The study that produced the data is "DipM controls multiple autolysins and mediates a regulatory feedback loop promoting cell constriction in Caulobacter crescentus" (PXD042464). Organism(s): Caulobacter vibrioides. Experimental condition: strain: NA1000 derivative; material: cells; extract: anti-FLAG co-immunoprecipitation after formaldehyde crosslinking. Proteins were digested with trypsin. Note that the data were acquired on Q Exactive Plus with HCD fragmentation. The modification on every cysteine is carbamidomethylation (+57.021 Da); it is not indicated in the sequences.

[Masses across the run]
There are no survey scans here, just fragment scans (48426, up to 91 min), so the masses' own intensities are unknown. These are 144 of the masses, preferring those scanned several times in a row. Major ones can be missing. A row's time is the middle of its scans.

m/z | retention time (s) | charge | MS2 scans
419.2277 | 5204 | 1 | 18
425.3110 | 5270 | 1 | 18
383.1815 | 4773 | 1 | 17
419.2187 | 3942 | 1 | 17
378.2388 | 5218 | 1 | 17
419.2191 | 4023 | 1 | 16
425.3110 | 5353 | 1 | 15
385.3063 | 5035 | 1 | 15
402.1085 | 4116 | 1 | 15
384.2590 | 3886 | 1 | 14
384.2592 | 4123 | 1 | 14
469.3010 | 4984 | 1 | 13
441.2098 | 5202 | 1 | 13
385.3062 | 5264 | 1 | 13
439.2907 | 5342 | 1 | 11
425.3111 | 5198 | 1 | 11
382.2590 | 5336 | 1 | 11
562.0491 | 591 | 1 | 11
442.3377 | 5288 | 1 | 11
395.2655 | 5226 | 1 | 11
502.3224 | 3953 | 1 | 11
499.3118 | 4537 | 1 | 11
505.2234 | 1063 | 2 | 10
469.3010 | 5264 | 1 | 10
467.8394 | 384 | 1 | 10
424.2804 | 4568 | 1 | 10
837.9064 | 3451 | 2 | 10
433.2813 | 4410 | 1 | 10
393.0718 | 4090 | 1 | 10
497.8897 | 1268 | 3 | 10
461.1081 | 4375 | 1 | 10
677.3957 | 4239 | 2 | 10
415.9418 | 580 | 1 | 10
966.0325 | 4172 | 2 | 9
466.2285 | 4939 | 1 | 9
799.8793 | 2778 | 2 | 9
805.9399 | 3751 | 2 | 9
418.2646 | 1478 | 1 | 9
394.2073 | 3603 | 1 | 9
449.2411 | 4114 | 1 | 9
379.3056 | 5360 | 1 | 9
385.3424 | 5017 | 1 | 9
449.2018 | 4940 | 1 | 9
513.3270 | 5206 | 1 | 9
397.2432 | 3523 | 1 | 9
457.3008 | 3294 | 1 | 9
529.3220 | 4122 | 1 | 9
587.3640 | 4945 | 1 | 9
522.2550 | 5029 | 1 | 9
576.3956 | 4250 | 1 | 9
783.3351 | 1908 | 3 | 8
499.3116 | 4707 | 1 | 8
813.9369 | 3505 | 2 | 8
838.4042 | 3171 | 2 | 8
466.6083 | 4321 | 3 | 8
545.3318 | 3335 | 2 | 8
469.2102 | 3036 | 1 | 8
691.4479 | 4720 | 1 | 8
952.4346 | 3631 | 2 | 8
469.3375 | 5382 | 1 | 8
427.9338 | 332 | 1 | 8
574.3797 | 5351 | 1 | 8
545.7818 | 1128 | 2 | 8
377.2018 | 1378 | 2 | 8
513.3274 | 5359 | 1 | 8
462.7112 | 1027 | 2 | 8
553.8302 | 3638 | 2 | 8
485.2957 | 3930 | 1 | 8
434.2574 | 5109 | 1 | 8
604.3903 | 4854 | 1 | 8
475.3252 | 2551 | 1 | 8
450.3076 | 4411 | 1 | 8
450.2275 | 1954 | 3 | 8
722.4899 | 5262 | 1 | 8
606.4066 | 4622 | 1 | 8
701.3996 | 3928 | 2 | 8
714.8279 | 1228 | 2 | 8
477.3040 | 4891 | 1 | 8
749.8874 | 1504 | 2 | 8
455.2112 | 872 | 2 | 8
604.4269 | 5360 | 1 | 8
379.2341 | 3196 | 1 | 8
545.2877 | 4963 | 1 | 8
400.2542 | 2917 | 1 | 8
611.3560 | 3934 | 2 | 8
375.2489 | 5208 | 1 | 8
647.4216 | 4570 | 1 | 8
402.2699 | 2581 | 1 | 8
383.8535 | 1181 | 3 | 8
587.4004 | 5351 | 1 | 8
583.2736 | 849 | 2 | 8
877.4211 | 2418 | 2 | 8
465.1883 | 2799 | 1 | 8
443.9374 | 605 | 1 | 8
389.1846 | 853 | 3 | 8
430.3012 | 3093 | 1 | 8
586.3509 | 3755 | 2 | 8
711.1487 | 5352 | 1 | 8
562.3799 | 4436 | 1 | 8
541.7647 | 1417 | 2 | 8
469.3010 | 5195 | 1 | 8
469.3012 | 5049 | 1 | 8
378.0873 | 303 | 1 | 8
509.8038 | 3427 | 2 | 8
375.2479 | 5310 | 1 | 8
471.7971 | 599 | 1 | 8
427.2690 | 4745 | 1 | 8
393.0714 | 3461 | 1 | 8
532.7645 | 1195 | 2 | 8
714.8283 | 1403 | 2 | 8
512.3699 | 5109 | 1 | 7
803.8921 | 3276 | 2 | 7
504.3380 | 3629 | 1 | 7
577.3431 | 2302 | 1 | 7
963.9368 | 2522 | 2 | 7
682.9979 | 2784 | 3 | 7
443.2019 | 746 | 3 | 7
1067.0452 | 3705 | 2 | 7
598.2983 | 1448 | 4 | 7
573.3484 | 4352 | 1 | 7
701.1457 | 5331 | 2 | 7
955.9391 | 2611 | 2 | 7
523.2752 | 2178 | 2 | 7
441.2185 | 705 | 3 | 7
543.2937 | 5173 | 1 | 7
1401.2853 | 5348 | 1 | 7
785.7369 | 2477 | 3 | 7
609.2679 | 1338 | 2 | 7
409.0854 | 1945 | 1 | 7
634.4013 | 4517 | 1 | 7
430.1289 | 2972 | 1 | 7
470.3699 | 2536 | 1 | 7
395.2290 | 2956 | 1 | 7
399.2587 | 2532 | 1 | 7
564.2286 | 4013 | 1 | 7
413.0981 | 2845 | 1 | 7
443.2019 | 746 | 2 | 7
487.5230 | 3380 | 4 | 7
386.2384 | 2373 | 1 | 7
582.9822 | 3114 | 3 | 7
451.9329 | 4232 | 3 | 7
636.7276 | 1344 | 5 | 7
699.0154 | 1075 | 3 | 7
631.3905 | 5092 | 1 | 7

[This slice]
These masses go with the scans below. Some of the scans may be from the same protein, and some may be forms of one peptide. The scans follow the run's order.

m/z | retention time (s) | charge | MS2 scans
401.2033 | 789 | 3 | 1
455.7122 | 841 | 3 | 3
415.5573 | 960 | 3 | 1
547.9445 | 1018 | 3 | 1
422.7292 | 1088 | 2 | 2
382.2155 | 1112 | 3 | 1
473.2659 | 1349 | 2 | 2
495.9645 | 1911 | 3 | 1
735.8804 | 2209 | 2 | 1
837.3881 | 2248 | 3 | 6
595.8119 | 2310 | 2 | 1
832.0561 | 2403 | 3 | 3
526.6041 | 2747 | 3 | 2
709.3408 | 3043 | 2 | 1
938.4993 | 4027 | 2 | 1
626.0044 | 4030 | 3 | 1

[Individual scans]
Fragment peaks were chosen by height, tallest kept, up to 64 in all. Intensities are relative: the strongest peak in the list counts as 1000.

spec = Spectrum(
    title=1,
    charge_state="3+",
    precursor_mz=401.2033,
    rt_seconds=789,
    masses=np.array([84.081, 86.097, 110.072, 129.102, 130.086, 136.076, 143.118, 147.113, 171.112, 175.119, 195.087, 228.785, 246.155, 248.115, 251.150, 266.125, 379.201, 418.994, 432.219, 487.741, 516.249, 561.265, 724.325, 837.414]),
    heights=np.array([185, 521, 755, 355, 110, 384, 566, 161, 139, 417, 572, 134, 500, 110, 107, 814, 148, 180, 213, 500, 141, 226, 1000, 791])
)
Ion assignments:
m/z 175.119: y1 +R
m/z 246.155: y2 +A
m/z 432.219: y4 +GE
m/z 561.265: y5 +E
m/z 724.325: y6 +Y
m/z 837.414: y7 +L
m/z 487.741: y8²⁺ +H
m/z 516.249: y9²⁺ +G
m/z 171.112: b2 +VA
m/z 143.118: a2
m/z 195.087: internal GH
m/z 251.150: internal HL
m/z 266.125: internal AGH
m/z 86.097: L/I immonium
m/z 110.072: H immonium
m/z 136.076: Y immonium
Top hit: VAGHLYEGEAR
Confidence: 0.99
From: Localization factor PodJL (podJ, B8GXA0)

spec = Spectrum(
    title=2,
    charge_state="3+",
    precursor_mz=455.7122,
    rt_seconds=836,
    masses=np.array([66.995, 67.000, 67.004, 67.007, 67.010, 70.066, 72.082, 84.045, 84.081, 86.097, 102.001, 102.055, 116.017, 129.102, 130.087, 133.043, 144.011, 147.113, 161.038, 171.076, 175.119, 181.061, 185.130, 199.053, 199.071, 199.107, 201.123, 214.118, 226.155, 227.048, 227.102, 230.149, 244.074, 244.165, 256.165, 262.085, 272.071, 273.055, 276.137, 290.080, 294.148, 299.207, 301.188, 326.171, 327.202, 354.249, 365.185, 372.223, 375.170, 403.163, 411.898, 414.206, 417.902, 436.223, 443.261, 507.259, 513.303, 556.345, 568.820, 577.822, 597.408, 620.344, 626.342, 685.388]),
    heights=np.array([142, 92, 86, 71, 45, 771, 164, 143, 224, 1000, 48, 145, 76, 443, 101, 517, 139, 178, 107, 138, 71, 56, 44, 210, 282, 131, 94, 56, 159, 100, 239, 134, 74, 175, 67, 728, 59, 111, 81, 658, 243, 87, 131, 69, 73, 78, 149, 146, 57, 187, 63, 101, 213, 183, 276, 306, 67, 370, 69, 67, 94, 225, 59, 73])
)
Ion assignments: no ion series assigned
Top hit: no confident match
Part of the spectrum fits: CELAAAM(ox)K/2 at m/z 455.21, with y1 147.113, b2 290.080, y2 294.148, y3 365.185, b3 403.163, y4 436.223, y5 507.259, y6 620.344

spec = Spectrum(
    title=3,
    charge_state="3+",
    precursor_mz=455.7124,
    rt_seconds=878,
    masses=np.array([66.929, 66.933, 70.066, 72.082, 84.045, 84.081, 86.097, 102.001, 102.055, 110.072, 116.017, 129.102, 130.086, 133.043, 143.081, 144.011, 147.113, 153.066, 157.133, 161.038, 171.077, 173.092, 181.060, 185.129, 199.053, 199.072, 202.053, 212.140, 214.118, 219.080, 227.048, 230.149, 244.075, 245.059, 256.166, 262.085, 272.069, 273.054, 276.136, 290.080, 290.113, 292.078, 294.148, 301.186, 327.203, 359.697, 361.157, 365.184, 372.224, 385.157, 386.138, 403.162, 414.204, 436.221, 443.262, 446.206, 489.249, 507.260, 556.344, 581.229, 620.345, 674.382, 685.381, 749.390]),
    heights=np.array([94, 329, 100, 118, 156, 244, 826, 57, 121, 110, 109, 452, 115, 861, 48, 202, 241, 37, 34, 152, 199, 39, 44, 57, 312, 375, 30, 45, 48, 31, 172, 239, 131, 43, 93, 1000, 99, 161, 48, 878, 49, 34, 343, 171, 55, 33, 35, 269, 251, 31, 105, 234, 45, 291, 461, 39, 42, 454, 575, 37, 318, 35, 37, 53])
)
Ion assignments: no ion series assigned
Top hit: no reliable match
Part of the spectrum fits: CELAAAM(ox)K/2 at m/z 455.21, with y1 147.113, b2 290.080, y2 294.148, y3 365.184, b3 403.162, y4 436.221, y5 507.260, y6 620.345, y7 749.390

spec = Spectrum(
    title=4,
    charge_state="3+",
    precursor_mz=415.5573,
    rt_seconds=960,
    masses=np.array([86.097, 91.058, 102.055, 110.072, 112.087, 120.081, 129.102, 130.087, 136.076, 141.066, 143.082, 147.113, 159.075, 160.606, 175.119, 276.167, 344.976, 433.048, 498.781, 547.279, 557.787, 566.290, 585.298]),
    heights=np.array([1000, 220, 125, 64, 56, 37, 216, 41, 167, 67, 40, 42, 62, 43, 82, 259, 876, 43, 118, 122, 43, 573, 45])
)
Ion assignments:
m/z 175.119: y1 +R
m/z 276.167: y2 +T
m/z 547.279: y5 +AAE
m/z 566.290: y10²⁺
m/z 557.787: y10-NH3²⁺
m/z 143.082: internal AA
m/z 86.097: L/I immonium
m/z 102.055: E immonium
m/z 112.087: R-NH3 immonium
Top hit: LGERLEAAETR
Confidence: 0.90
From: Localization factor PodJL (podJ, B8GXA0)

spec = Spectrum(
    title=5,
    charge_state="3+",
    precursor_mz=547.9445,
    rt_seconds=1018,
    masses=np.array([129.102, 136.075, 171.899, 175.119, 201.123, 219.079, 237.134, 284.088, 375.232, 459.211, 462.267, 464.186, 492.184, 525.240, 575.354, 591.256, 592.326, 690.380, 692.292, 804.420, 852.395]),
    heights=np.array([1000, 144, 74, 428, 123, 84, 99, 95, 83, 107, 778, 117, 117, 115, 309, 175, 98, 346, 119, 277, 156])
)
Ion assignments:
m/z 175.119: y1 +R
m/z 375.232: y3 +SL
m/z 462.267: y4 +S
m/z 575.354: y5 +L
m/z 690.380: y6 +D
m/z 804.420: y7 +N
m/z 284.088: b3-H2O
m/z 492.184: b5-H2O
m/z 591.256: b6-H2O
m/z 525.240: b10-H2O²⁺
m/z 201.123: internal VT
m/z 237.134: internal HV
Top hit: EGDAHVTKNDLSSLR
Confidence: 0.90
From: Acetyl-coenzyme A synthetase (acsA, Q9A2I0)

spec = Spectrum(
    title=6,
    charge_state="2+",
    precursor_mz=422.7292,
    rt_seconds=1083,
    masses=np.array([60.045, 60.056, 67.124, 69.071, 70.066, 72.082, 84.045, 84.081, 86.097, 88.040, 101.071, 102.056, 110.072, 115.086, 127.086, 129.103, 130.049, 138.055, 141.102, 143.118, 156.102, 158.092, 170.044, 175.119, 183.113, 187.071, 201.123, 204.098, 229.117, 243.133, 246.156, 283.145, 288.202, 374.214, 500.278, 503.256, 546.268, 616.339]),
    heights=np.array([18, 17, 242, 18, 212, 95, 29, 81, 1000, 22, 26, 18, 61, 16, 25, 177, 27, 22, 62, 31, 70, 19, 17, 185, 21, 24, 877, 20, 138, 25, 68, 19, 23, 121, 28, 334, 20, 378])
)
Ion assignments:
m/z 175.119: y1 +R
m/z 246.156: y2 +A
m/z 374.214: y3 +Q
m/z 503.256: y4 +E
m/z 616.339: y5 +I
m/z 229.117: b2 +DI
m/z 158.092: y1-NH3
m/z 88.040: a1
m/z 201.123: a2
m/z 243.133: internal IE
m/z 84.045: E-H2O immonium
m/z 86.097: L/I immonium
m/z 101.071: Q immonium
m/z 102.056: E immonium
Top hit: DIIEQAR
Confidence: 0.98
From: Localization factor PodJL (podJ, B8GXA0)

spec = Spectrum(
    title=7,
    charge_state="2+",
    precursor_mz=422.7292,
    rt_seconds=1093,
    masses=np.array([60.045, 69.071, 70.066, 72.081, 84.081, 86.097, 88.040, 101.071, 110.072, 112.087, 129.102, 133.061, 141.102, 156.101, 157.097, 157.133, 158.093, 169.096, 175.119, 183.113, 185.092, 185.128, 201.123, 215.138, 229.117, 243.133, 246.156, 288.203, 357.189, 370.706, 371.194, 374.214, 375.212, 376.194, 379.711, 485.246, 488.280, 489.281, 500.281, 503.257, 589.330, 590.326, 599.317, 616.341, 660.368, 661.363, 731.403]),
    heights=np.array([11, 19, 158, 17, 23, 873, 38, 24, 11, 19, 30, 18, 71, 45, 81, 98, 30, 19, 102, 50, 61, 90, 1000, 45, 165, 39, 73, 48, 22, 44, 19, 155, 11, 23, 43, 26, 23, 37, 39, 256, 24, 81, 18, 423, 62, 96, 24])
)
The same precursor as scan 6 and at about the same time. The peaks in common include that scan's b2, y1, y2, y3, y4 and y5.
Ion assignments:
m/z 175.119: y1 +R
m/z 246.156: y2 +A
m/z 374.214: y3 +Q
m/z 503.257: y4 +E
m/z 616.341: y5 +I
m/z 229.117: b2 +DI
m/z 158.093: y1-NH3
m/z 357.189: y3-NH3
m/z 485.246: y4-H2O
m/z 599.317: y5-NH3
m/z 88.040: a1
m/z 201.123: a2
m/z 215.138: internal IE-CO
m/z 243.133: internal IE
m/z 371.194: internal IEQ
m/z 86.097: L/I immonium
m/z 101.071: Q immonium
m/z 112.087: R-NH3 immonium
Top hit: DIIEQAR
Confidence: 0.99
From: Localization factor PodJL (podJ, B8GXA0)

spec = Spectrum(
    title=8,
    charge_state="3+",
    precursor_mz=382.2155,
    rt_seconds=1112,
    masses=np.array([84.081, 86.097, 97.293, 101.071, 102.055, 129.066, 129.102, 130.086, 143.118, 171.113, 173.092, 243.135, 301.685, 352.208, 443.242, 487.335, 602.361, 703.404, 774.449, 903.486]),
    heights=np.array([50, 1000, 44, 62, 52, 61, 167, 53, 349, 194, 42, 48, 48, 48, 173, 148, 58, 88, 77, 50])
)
Ion assignments:
m/z 487.335: y4
m/z 602.361: y5 +D
m/z 301.685: y5²⁺
m/z 703.404: y6 +T
m/z 352.208: y6²⁺
m/z 774.449: y7 +A
m/z 903.486: y8 +E
m/z 129.066: b2 +AG
m/z 129.102: y1-H2O
m/z 130.086: y1-NH3
m/z 443.242: y8-H2O²⁺
m/z 101.071: a2
m/z 143.118: internal GI-CO
m/z 171.113: internal GI
m/z 173.092: internal AT
m/z 243.135: internal IE
m/z 84.081: K-NH3 immonium
m/z 86.097: L/I immonium
m/z 102.055: E immonium
Top hit: AGIEATDALRK
Confidence: 0.99
From: Acetyl-coenzyme A synthetase (acsA, Q9A2I0)

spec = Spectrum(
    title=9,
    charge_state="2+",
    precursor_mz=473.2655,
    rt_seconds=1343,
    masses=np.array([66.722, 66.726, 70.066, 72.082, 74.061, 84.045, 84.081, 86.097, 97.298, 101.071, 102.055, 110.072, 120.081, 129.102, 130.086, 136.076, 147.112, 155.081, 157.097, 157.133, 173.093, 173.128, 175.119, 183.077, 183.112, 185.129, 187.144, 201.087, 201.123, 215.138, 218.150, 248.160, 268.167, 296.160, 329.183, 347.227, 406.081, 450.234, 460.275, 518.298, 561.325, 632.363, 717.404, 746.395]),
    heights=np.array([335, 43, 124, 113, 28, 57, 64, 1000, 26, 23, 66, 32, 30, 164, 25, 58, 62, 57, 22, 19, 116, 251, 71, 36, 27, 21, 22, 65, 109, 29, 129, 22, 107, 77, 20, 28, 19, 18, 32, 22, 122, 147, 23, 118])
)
Ion assignments:
m/z 147.112: y1 +K
m/z 218.150: y2 +A
m/z 460.275: y4 +LE
m/z 561.325: y5 +T
m/z 632.363: y6 +A
m/z 201.087: b2 +EA
m/z 129.102: y1-H2O
m/z 130.086: y1-NH3
m/z 201.123: y2-NH3
m/z 329.183: y3-H2O
m/z 183.077: b2-H2O
m/z 296.160: b3-H2O
m/z 102.055: a1
m/z 173.093: a2
m/z 157.133: internal AI-CO
m/z 185.129: internal AI
m/z 187.144: internal TL-CO
m/z 215.138: internal TL
m/z 74.061: T immonium
m/z 84.045: E-H2O immonium
m/z 84.081: K-NH3 immonium
m/z 86.097: L/I immonium
Top hit: EAIATLEAK
Confidence: 0.99
From: Localization factor PodJL (podJ, B8GXA0)

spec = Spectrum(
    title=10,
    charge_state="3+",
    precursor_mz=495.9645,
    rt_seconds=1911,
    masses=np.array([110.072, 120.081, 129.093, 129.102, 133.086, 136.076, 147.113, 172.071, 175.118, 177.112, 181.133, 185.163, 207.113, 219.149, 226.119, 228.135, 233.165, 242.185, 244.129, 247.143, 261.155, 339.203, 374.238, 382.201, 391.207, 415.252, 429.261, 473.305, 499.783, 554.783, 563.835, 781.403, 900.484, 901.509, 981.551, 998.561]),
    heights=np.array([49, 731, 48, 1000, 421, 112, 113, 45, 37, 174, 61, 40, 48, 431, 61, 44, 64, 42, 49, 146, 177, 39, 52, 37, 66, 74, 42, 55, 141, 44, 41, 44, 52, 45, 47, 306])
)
Ion assignments: no ion series assigned
Top hit: no reliable match

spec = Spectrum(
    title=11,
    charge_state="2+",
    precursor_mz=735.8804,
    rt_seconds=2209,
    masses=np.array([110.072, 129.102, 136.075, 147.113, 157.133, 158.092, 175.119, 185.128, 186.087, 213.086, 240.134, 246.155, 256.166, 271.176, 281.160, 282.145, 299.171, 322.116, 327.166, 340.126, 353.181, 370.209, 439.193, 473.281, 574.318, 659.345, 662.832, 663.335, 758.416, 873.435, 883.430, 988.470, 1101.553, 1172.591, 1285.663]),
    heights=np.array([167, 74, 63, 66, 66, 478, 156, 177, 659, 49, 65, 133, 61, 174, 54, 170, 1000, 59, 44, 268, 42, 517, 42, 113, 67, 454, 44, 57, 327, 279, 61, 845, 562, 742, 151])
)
Ion assignments:
m/z 175.119: y1 +R
m/z 246.155: y2 +A
m/z 473.281: y4 +QV
m/z 659.345: y6 +GE
m/z 758.416: y7 +V
m/z 873.435: y8 +D
m/z 988.470: y9 +D
m/z 1101.553: y10 +I
m/z 1172.591: y11 +A
m/z 1285.663: y12 +L
m/z 186.087: b2 +NA
m/z 299.171: b3 +L
m/z 370.209: b4 +A
m/z 281.160: b3-H2O
m/z 282.145: b3-NH3
m/z 353.181: b4-NH3
m/z 158.092: a2
m/z 271.176: a3
m/z 157.133: internal AL-CO
m/z 185.128: internal AL
m/z 256.166: internal ALA
Top hit: NALAIDDVGEQVAR
Confidence: 0.99
From: Localization factor PodJL (podJ, B8GXA0)

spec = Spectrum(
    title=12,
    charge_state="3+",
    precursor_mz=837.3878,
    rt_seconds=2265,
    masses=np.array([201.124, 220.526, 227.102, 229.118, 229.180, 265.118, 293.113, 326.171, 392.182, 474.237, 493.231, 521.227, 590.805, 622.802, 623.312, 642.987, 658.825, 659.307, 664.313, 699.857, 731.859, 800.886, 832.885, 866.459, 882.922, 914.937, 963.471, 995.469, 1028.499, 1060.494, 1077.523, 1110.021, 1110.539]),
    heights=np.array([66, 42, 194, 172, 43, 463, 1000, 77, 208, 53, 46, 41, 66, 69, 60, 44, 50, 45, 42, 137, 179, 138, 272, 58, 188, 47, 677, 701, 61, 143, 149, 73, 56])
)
Ion assignments:
m/z 474.237: y8²⁺
m/z 622.802: y11²⁺ +PAE
m/z 731.859: y13²⁺ +FA
m/z 832.885: y15²⁺ +SD
m/z 995.469: y18²⁺ +PEV
m/z 293.113: b2 +YE
m/z 392.182: b3 +V
m/z 521.227: b4 +E
m/z 590.805: y11-CH4SO²⁺
m/z 699.857: y13-CH4SO²⁺
m/z 800.886: y15-CH4SO²⁺
m/z 963.471: y18-CH4SO²⁺
m/z 265.118: a2
m/z 493.231: a4
m/z 201.124: internal EV-CO
m/z 227.102: internal EP
m/z 229.118: internal EV
m/z 326.171: internal VEP
Top hit: YEVEPEVSDFAPAEPSRPM(ox)STR
Confidence: 0.90
From: Localization factor PodJL (podJ, B8GXA0)

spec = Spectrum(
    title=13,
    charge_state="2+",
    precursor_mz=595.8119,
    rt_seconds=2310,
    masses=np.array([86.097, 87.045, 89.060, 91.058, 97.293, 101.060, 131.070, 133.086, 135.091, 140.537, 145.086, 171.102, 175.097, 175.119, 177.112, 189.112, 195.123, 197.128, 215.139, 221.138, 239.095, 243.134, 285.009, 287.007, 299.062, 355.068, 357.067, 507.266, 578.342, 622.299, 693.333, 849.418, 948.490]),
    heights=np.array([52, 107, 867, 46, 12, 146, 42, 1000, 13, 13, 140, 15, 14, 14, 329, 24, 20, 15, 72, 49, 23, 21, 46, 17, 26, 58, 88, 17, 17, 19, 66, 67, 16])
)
Ion assignments:
m/z 175.119: y1 +R
m/z 507.266: y4 +AFN
m/z 622.299: y5 +D
m/z 693.333: y6 +A
m/z 849.418: y8 +GV
m/z 948.490: y9 +V
m/z 243.134: b2 +EI
m/z 215.139: a2
m/z 86.097: L/I immonium
Top hit: EIVGVADAFNR
Confidence: 0.90
From: Localization factor PodJL (podJ, B8GXA0)

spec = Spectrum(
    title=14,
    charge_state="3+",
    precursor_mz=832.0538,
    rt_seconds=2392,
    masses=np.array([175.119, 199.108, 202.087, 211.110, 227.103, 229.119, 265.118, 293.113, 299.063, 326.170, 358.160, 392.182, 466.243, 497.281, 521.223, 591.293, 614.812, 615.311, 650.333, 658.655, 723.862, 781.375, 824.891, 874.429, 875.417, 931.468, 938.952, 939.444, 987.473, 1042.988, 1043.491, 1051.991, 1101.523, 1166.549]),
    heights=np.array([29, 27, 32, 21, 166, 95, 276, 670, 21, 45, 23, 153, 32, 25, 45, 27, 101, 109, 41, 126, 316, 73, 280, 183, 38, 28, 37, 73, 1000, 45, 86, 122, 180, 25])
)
Compared with scan 12, this peptide measures about 16.00 Da lighter. Shared peaks include that scan's b2, b3 and b4. Moved by the same mass, divided by the ion's charge: scan 12's y8²⁺ to 466.243, y11²⁺ to 614.812, y13²⁺ to 723.862, y15²⁺ to 824.891, y18²⁺ to 987.473.
Ion assignments:
m/z 175.119: y1 +R
m/z 591.293: y5
m/z 931.468: y8 +PSR
m/z 466.243: y8²⁺
m/z 614.812: y11²⁺ +PAE
m/z 650.333: y12²⁺ +A
m/z 723.862: y13²⁺ +F
m/z 781.375: y14²⁺ +D
m/z 824.891: y15²⁺ +S
m/z 874.429: y16²⁺ +V
m/z 938.952: y17²⁺ +E
m/z 987.473: y18²⁺ +P
m/z 1051.991: y19²⁺ +E
m/z 1101.523: y20²⁺ +V
m/z 293.113: b2 +YE
m/z 392.182: b3 +V
m/z 521.223: b4 +E
m/z 1043.491: y9-NH3
m/z 1042.988: y19-H2O²⁺
m/z 265.118: a2
m/z 199.108: internal EP-CO
m/z 211.110: internal EV-H2O
m/z 227.103: internal EP
m/z 229.119: internal EV
m/z 326.170: internal VEP
m/z 358.160: internal EVE
m/z 615.311: y11²⁺ 13C
Top hit: YEVEPEVSDFAPAEPSRPMSTR
Confidence: 0.99
From: Localization factor PodJL (podJ, B8GXA0)

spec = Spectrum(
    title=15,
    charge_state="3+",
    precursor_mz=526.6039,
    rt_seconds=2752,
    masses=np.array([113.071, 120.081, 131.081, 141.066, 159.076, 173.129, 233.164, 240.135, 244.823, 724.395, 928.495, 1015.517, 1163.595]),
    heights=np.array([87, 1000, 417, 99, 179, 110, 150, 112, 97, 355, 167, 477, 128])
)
Ion assignments:
m/z 724.395: y7
m/z 928.495: y9 +GF
m/z 1015.517: y10 +S
m/z 159.076: b2 +AS
m/z 141.066: b2-H2O
m/z 131.081: a2
m/z 120.081: F immonium
Top hit: ASGSLFSGFGGFSTKK
Confidence: 0.90
From: Localization factor PodJL (podJ, B8GXA0)

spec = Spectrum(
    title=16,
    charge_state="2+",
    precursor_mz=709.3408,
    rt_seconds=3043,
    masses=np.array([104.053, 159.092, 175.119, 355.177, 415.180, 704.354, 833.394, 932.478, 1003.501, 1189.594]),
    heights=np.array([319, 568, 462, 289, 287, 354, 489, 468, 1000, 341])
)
Ion assignments:
m/z 175.119: y1 +R
m/z 704.354: y6
m/z 833.394: y7 +E
m/z 932.478: y8 +V
m/z 1003.501: y9 +A
m/z 1189.594: y10 +W
m/z 415.180: b3 +MPW
m/z 355.177: internal PWA
m/z 104.053: M immonium
m/z 159.092: W immonium
Top hit: MPWAVEAIETDR
Confidence: 0.99
From: Aldose 1-epimerase (CCNA_03432, A0A0H3CCA0)

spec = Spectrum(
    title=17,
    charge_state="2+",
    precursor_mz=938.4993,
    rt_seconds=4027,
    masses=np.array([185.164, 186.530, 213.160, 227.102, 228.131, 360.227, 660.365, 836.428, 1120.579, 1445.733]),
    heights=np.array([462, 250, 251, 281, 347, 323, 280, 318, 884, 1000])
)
Ion assignments:
m/z 836.428: y8
m/z 1120.579: y12
m/z 1445.733: y15 +PEV
m/z 213.160: b2 +LV
m/z 360.227: b3 +F
m/z 185.164: a2
m/z 227.102: internal PE
Top hit: LVFAPEVGGAVAAFTVDGR
Confidence: 0.90
From: Aldose 1-epimerase (CCNA_03432, A0A0H3CCA0)

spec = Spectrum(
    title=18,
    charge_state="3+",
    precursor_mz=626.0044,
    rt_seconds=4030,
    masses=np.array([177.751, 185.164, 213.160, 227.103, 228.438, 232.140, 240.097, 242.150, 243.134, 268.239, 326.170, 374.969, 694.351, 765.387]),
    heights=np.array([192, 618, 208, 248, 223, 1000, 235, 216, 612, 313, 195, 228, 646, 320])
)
Ion assignments:
m/z 232.140: y2 +GR
m/z 694.351: y6
m/z 765.387: y7 +A
m/z 213.160: b2 +LV
m/z 185.164: a2
m/z 227.103: internal PE
m/z 242.150: internal AVA
m/z 326.170: internal PEV
Top hit: LVFAPEVGGAVAAFTVDGR
Confidence: 0.60
From: Aldose 1-epimerase (CCNA_03432, A0A0H3CCA0), if the peptide is right

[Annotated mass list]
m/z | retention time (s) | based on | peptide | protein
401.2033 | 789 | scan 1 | VAGHLYEGEAR | podJ
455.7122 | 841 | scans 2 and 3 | unknown | -
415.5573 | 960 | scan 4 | LGERLEAAETR | podJ
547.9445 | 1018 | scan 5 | EGDAHVTKNDLSSLR | acsA
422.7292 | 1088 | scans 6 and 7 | DIIEQAR | podJ
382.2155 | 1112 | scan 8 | AGIEATDALRK | acsA
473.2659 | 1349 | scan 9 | EAIATLEAK | podJ
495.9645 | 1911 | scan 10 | unknown | -
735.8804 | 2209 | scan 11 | NALAIDDVGEQVAR | podJ
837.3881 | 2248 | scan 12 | YEVEPEVSDFAPAEPSRPM(ox)STR | podJ
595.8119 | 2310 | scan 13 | EIVGVADAFNR | podJ
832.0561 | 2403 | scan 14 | YEVEPEVSDFAPAEPSRPMSTR | podJ
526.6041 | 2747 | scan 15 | ASGSLFSGFGGFSTKK | podJ
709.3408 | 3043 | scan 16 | MPWAVEAIETDR | Aldose 1-epimerase (A0A0H3CCA0)
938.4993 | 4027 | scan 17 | LVFAPEVGGAVAAFTVDGR | Aldose 1-epimerase (A0A0H3CCA0)
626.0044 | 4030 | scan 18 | LVFAPEVGGAVAAFTVDGR (uncertain) | Aldose 1-epimerase (A0A0H3CCA0), if the peptide is right

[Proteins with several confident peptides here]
- Scans 1, 4, 6, 7, 9, 11, 12, 13, 14 and 15: 8 peptides of Localization factor PodJL (podJ, B8GXA0). These scans cover residues 180-190, 193-201, 221-231, 327-337, 404-417, 560-588 and 615-630 of its 974 residues.
- Scans 5 and 8: 2 peptides of Acetyl-coenzyme A synthetase (acsA, Q9A2I0). These scans cover residues 366-380 and 566-576 of its 647 residues.
- Scans 16 and 17: 2 peptides of Aldose 1-epimerase (CCNA_03432, A0A0H3CCA0). These scans cover residues 11-29 and 89-100 of its 281 residues. Scan 18 may belong here too.